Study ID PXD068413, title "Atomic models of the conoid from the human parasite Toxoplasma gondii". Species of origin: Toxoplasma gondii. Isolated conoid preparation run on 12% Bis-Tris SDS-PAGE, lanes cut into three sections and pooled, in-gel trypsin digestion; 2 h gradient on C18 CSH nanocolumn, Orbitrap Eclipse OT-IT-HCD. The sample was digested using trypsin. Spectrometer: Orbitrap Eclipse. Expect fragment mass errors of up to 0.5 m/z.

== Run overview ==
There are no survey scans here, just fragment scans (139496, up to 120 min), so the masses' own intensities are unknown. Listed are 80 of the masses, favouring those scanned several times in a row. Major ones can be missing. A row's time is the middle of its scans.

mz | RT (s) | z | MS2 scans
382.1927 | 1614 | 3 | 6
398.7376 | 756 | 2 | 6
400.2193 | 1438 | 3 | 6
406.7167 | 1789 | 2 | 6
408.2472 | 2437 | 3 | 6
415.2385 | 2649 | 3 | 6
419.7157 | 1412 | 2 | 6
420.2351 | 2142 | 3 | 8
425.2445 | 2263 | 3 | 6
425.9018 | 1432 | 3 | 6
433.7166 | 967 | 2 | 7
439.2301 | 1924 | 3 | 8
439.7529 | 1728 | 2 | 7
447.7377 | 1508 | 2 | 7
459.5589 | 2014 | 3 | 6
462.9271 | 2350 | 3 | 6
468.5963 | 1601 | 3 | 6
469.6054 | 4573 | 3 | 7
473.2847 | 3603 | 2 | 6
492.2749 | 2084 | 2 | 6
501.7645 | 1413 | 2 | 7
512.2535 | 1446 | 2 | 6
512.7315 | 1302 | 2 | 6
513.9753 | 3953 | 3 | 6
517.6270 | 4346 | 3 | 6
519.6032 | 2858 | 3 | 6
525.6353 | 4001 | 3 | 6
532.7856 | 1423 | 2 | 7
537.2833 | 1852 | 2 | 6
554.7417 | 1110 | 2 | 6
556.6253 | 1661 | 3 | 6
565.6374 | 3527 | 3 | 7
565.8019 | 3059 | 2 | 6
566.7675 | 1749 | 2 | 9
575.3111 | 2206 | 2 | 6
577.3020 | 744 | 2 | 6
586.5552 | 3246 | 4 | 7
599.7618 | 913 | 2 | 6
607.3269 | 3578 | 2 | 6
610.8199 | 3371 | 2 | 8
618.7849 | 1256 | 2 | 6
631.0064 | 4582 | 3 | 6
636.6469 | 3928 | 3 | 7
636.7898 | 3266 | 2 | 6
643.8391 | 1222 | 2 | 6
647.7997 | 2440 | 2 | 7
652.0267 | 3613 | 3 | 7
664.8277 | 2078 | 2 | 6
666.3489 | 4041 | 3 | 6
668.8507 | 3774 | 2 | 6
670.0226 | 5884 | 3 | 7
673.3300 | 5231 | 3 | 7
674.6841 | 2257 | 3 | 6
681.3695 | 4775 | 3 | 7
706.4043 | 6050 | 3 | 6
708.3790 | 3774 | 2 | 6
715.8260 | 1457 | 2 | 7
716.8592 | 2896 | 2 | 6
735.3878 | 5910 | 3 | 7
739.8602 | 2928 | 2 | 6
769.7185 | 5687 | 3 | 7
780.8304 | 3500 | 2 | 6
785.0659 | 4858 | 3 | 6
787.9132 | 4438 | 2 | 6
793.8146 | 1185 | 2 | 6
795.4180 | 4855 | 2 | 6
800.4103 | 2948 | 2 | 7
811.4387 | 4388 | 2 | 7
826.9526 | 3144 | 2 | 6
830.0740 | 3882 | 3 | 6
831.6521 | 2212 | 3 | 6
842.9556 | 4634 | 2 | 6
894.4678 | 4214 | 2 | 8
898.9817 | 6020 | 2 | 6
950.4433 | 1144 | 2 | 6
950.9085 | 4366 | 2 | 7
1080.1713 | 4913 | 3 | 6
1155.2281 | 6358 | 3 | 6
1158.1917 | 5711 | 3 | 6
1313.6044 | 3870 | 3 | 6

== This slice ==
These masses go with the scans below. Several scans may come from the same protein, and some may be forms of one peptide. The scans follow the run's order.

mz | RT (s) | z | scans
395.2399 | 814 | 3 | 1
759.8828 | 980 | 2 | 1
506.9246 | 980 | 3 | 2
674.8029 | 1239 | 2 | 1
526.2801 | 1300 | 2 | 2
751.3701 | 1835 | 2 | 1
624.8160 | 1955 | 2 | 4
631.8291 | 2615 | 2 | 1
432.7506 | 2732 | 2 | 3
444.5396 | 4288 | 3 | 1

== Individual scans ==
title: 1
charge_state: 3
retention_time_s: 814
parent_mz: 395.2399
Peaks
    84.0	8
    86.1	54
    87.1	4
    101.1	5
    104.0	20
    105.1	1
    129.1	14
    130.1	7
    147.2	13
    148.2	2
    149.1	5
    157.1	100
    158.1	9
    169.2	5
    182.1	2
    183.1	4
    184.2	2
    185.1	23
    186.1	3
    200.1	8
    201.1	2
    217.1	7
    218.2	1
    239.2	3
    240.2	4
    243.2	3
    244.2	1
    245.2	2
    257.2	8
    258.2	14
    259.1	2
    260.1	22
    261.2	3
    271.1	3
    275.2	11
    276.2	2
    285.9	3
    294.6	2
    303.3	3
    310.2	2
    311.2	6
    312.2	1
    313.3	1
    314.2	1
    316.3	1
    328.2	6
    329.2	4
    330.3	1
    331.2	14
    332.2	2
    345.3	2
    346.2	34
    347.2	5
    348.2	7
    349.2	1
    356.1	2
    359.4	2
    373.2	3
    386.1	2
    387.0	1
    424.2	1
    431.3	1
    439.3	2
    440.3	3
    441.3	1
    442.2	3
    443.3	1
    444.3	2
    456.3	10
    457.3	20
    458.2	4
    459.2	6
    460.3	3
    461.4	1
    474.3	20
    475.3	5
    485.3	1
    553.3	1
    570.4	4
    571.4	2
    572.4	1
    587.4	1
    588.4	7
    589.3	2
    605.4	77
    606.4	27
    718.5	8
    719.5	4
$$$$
Assignments: none made
Candidates: unidentified

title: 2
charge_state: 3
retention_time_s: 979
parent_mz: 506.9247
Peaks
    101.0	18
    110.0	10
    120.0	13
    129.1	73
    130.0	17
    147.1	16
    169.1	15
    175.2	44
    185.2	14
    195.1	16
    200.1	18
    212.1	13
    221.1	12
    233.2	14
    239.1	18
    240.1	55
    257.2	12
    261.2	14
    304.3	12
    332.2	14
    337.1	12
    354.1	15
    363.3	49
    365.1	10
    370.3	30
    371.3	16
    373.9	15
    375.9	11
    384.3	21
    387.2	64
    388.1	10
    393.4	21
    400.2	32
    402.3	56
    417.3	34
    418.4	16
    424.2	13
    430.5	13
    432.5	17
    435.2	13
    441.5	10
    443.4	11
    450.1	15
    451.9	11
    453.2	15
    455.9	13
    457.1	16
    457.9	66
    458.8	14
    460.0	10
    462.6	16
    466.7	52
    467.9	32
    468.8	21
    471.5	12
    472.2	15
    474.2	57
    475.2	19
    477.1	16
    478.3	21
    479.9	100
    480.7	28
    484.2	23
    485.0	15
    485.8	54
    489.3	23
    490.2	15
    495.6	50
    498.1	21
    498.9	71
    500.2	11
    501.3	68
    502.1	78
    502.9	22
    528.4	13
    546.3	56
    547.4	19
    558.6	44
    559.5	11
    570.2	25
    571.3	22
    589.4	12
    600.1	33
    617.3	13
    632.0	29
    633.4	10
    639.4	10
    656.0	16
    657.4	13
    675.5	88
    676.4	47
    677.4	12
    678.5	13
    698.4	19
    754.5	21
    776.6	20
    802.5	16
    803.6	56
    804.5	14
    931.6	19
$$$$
Assignments:
y1 +R 175.2
y2 +E 304.3
y3 +L 417.3
y4 +E 546.3
y5 +E 675.5
y6 +K 803.6
y6 2+ 402.3
y7 +Q 931.6
y7 2+ 466.7
y8 2+ +A 502.1
y9 2+ +L 558.6
y10 2+ +M(+15.99) 632.0
b2 +QQ 257.2
y5-H2O 657.4
b2-NH3 240.1
b3-NH3 387.2
a4 489.3
parent-H2O 3+ 501.3
b3-NH3 isotope 388.1
y4 isotope 547.4
y5 isotope 676.4
y6 isotope 804.5
Candidates:
1. QQM(+15.99)LAQKEELER, very high
Protein: Pre-mRNA branch site protein p14, putative (TGME49_305010, A0A125YY00)

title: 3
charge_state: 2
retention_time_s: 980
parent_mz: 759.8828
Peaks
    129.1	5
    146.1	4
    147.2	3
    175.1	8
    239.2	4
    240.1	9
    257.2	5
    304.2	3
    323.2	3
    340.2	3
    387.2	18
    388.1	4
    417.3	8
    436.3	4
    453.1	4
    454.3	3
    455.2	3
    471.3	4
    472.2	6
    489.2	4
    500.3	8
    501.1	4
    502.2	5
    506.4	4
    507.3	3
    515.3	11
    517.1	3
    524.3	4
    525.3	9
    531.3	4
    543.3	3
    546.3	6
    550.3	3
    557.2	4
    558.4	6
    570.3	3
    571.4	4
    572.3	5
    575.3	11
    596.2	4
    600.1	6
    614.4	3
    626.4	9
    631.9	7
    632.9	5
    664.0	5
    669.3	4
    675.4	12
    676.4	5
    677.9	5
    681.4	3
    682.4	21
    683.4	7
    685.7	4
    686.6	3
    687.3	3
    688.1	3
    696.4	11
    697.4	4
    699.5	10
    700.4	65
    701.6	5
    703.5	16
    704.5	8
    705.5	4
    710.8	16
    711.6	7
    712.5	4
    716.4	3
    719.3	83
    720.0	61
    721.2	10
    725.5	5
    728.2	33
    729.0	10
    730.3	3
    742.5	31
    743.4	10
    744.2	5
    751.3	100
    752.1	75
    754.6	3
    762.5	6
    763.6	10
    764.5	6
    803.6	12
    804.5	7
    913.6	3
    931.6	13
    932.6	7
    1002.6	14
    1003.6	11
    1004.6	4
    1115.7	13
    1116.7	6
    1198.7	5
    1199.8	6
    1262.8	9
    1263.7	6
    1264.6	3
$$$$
The same neutral mass as scan 2, at another charge and at about the same time. Recurring here: that scan's y2, y3, y4, y5, y6, y7, y9 2+ and y10 2+.
Assignments:
y1 +R 175.1
y2 +E 304.2
y3 +L 417.3
y4 +E 546.3
y5 +E 675.4
y6 +K 803.6
y7 +Q 931.6
y8 +A 1002.6
y9 +L 1115.7
y9 2+ 558.4
y10 +M(+15.99) 1262.8
y10 2+ 631.9
b2 +QQ 257.2
b6 716.4
y7-H2O 913.6
b2-H2O 239.2
b2-NH3 240.1
b3-NH3 387.2
b4-NH3 500.3
b5-H2O 570.3
b5-NH3 571.4
b6-NH3 699.5
b10-NH3 1198.7
parent-H2O 2+ 751.3
b3-NH3 isotope 388.1
y5 isotope 676.4
y6 isotope 804.5
y7 isotope 932.6
y8 isotope 1003.6
y9 isotope 1116.7
y10 isotope 1263.7
Candidates:
1. QQM(+15.99)LAQKEELER, very high
Protein: Pre-mRNA branch site protein p14, putative (TGME49_305010, A0A125YY00)

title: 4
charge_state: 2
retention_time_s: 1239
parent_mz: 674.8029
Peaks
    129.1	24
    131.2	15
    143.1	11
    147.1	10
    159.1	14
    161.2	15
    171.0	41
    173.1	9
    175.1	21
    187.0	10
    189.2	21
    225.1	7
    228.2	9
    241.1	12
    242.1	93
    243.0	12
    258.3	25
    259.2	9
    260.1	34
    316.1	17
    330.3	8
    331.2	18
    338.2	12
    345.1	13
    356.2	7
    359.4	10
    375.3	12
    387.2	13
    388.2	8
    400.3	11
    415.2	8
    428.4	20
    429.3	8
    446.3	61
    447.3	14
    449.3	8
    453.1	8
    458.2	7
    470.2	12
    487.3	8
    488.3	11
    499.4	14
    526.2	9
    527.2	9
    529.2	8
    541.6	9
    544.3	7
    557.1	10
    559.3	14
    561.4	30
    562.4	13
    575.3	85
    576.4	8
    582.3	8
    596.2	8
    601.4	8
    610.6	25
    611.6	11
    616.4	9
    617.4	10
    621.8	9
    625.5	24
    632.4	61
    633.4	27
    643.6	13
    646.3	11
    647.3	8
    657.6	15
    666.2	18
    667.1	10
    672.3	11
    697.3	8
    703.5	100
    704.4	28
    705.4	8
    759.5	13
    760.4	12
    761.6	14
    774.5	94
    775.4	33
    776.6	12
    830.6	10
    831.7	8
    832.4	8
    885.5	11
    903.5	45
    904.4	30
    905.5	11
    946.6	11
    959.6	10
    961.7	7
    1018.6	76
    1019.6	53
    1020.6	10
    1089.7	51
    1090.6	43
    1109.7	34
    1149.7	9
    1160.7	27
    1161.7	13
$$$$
Assignments:
y1 +R 175.1
y3 +AE 375.3
y5 +DA 561.4
y6 +A 632.4
y7 +A 703.5
y8 +A 774.5
y9 +E 903.5
y10 +D 1018.6
y11 +A 1089.7
y12 +A 1160.7
b2 +TS 189.2
b3 +A 260.1
b4 +A 331.2
b6 +DE 575.3
b7 +A 646.3
y5-NH3 544.3
b3-H2O 242.1
a2 161.2
y4 or b5 446.3
y9-H2O or b10-H2O 885.5
parent-H2O 2+ 666.2
y5 isotope 562.4
b6 isotope 576.4
y6 isotope 633.4
y7 isotope 704.4
y8 isotope 775.4
y9 isotope 904.4
y10 isotope 1019.6
y11 isotope 1090.6
y12 isotope 1161.7
Candidates:
1. TSAADEAAADAAER, very high
Protein: Apicoplast pyruvate carrier 2 (TGRH88_002090, A0A7J6KE60)

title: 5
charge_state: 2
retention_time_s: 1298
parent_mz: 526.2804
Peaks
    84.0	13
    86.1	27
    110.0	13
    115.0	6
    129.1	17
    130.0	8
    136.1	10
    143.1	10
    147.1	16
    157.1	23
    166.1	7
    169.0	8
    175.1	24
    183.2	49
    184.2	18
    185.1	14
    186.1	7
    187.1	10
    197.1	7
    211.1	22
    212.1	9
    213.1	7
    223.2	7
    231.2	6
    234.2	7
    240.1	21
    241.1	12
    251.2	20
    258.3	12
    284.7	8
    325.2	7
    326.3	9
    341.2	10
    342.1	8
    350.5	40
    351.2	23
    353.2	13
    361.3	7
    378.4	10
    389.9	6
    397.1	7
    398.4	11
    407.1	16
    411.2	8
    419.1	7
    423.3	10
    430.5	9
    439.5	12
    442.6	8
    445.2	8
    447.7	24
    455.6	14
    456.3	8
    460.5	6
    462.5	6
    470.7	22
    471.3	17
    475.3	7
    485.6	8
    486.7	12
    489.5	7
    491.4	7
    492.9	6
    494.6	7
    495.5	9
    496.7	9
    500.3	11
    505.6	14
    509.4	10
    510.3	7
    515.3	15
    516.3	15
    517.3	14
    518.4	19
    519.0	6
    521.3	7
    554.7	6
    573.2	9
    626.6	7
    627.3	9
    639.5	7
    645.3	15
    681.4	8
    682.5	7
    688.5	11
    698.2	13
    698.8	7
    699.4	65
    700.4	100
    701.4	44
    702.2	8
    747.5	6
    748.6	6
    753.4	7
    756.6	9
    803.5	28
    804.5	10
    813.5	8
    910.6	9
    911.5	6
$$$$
Assignments:
y1 +R 175.1
y3 +GE 361.3
y5 +PG 515.3
y5 2+ 258.3
y7 +PS 699.4
y7 2+ 350.5
b2 +AA 143.1
b3 +P 240.1
b4 +L 353.2
y1-H2O 157.1
y7-H2O 681.4
a2 115.0
a4 325.2
immonium L/I 86.1
Candidates:
1. AAPLPSPGGER, very high
Protein: Apicoplast pyruvate carrier 2 (TGRH88_002090, A0A7J6KE60)

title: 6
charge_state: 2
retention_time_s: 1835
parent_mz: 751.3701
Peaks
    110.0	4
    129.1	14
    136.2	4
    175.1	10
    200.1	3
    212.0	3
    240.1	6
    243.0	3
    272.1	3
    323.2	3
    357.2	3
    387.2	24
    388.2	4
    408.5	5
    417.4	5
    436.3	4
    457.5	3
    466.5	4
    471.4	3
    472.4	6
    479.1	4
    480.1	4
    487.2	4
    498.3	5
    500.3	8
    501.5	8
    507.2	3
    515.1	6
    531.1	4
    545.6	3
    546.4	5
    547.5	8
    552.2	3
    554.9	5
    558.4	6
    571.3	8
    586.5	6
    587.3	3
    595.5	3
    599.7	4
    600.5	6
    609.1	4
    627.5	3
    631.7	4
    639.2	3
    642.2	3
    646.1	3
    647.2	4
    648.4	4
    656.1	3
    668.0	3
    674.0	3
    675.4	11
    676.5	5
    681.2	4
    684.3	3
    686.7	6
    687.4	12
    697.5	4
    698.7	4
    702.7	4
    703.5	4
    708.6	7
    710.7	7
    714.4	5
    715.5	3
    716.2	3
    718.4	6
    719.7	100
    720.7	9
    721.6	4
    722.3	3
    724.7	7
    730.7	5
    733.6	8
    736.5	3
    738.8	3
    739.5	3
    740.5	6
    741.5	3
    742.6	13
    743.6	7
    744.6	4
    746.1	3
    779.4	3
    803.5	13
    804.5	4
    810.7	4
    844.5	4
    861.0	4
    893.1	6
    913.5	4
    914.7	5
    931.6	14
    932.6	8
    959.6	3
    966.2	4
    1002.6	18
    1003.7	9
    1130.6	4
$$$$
Against scan 3, the neutral mass is about 17.03 Da lighter. Shared peaks include that scan's y1, y3, y4, y5, y6, y7 and y8. Moved by the same mass: scan 3's b2 to 240.1.
Assignments:
y1 +R 175.1
y3 +LE 417.4
y4 +E 546.4
y5 +E 675.4
y6 +K 803.5
y7 +Q 931.6
y8 +A 1002.6
b2 +(-17.03)-QQ 240.1
b3 +M(+15.99) 387.2
b4 +L 500.3
b5 +A 571.3
y7-H2O 913.5
parent-H2O 2+ 742.6
b3 isotope 388.2
y5 isotope 676.5
y6 isotope 804.5
y7 isotope 932.6
y8 isotope 1003.7
Candidates:
1. (-17.03)-QQM(+15.99)LAQKEELER, very high
Protein: Pre-mRNA branch site protein p14, putative (TGME49_305010, A0A125YY00)

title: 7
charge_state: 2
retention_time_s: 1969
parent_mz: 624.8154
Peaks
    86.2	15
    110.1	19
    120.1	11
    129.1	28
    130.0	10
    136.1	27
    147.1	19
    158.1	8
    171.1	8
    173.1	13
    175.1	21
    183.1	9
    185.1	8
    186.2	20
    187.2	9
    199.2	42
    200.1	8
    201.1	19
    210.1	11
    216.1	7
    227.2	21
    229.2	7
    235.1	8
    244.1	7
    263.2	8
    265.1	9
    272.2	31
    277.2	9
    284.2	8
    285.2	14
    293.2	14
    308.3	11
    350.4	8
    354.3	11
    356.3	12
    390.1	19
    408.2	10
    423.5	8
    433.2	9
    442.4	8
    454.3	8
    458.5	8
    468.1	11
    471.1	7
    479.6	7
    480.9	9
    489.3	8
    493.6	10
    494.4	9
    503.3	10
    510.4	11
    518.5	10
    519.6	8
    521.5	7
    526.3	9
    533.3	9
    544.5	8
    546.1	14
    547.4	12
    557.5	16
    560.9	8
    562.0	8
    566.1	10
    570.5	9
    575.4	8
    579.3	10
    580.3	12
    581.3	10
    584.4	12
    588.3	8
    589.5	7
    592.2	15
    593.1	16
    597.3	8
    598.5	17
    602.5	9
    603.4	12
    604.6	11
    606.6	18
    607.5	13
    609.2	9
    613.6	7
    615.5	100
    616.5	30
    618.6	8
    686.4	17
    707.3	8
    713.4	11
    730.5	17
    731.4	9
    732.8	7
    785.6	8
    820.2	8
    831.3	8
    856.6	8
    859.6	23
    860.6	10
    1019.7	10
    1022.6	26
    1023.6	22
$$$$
Assignments:
y1 +R 175.1
y5 518.5
y6 +P 615.5
y6 2+ 308.3
y7 +D 730.5
y9 +YE 1022.6
b2 +LL 227.2
y1-NH3 158.1
a2 199.2
y7-NH3 or b6-H2O 713.4
y8 or b7 859.6
immonium Y 136.1
Candidates:
1. LLYEDPQGASR, very high
Protein: Apicoplast pyruvate carrier 2 (TGRH88_002090, A0A7J6KE60)

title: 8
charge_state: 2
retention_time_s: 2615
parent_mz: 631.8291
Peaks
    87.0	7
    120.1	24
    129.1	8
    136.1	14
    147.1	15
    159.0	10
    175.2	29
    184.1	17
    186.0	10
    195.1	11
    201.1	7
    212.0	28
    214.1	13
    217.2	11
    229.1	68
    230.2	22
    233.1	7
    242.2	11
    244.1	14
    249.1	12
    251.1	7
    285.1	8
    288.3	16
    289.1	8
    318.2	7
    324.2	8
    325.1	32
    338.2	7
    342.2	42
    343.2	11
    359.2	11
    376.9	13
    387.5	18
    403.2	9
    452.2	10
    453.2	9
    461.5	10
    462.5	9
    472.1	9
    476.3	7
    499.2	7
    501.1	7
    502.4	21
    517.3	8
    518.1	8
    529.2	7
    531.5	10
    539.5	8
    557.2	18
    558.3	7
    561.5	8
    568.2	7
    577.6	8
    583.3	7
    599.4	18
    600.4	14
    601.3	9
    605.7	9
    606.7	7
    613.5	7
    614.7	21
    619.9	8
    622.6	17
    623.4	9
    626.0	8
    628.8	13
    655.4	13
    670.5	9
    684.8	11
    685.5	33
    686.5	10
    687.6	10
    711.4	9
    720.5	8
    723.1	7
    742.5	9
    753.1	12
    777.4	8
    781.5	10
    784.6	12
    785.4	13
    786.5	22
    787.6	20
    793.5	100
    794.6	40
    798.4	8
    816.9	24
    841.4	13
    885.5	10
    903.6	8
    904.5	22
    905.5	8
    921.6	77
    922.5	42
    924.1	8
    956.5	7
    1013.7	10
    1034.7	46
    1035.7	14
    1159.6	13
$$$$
Assignments:
y1 +R 175.2
y2 +I 288.3
y3 +V 387.5
y4 +D 502.4
y6 +YQ 793.5
y7 +Q 921.6
y7 2+ 461.5
y8 +L 1034.7
y8 2+ 518.1
b2 +NN 229.1
b3 +L 342.2
y5-NH3 613.5
y7-H2O 903.6
y7-NH3 904.5
b3-H2O 324.2
a2 201.1
immonium Y 136.1
y6 isotope 794.6
y7-NH3 isotope 905.5
y7 isotope 922.5
y8 isotope 1035.7
Candidates:
1. NNLQYQDVIR, very high
Protein: RNA-splicing ligase RtcB homolog (TGME49_207450, A0A125YNQ5)

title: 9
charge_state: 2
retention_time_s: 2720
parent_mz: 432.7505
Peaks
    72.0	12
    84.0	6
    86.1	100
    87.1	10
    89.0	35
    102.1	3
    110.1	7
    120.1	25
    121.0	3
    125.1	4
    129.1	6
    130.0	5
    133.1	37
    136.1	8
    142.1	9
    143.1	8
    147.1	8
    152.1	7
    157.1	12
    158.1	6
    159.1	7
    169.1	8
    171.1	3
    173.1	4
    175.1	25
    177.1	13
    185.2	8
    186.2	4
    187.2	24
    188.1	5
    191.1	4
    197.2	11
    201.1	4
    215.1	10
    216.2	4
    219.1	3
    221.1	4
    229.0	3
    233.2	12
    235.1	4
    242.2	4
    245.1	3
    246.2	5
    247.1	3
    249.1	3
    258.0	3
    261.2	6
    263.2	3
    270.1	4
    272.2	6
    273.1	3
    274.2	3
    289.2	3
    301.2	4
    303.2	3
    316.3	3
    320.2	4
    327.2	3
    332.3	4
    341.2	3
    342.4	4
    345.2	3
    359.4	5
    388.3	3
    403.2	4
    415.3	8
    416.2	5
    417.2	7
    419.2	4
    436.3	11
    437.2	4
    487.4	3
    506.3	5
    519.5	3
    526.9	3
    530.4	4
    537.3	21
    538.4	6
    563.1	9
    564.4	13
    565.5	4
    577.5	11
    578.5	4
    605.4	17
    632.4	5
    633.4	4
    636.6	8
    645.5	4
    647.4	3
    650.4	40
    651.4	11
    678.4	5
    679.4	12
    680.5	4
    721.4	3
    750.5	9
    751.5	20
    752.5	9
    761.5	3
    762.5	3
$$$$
Assignments:
y1 +R 175.1
y2 +N 289.2
y3 +F 436.3
y4 +T 537.3
y5 +L 650.4
y6 +T 751.5
b2 +LT 215.1
y1-H2O 157.1
y2-NH3 272.2
y5-H2O 632.4
b2-H2O 197.2
a2 187.2
immonium F 120.1
y3 isotope 437.2
y4 isotope 538.4
y5 isotope 651.4
y6 isotope 752.5
Candidates:
1. LTLTFNR, high

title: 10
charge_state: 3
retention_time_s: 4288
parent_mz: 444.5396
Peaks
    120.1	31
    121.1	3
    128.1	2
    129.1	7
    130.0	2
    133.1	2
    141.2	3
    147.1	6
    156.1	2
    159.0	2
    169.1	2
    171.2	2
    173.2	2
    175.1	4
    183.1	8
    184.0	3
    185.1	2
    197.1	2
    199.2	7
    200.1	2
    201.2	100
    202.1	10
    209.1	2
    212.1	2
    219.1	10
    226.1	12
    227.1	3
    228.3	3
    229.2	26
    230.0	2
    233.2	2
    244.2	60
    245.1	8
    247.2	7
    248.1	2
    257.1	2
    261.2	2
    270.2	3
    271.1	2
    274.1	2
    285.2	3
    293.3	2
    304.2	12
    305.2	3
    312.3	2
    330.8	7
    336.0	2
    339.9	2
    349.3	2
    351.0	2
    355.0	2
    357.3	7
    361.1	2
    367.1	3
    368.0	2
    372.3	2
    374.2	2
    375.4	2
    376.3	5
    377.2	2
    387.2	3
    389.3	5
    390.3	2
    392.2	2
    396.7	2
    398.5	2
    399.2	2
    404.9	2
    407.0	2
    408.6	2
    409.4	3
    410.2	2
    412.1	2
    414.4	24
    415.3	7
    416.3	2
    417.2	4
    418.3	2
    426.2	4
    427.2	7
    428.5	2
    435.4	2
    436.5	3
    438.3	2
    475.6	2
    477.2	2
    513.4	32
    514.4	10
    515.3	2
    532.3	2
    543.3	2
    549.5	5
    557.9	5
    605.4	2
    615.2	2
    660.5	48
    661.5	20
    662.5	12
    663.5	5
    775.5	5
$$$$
Assignments: none made
Candidates: unknown

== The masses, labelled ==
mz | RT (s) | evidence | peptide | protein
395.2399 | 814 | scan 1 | unlabelled | -
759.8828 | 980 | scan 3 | QQM(+15.99)LAQKEELER | Pre-mRNA branch site protein p14, putative (A0A125YY00)
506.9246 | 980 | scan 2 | QQM(+15.99)LAQKEELER | Pre-mRNA branch site protein p14, putative (A0A125YY00)
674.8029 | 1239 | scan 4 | TSAADEAAADAAER | TGRH88_002090
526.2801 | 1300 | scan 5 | AAPLPSPGGER | TGRH88_002090
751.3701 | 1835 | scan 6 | (-17.03)-QQM(+15.99)LAQKEELER | Pre-mRNA branch site protein p14, putative (A0A125YY00)
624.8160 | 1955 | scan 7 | LLYEDPQGASR | TGRH88_002090
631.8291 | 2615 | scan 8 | NNLQYQDVIR | RNA-splicing ligase RtcB homolog (A0A125YNQ5)
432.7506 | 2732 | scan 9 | LTLTFNR | -
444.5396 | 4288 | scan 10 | unlabelled | -

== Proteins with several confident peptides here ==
- Scans 4, 5 and 7: 3 peptides of Apicoplast pyruvate carrier 2 (TGRH88_002090, A0A7J6KE60). These scans cover residues 302-312, 351-364 and 367-377 of its 652 residues.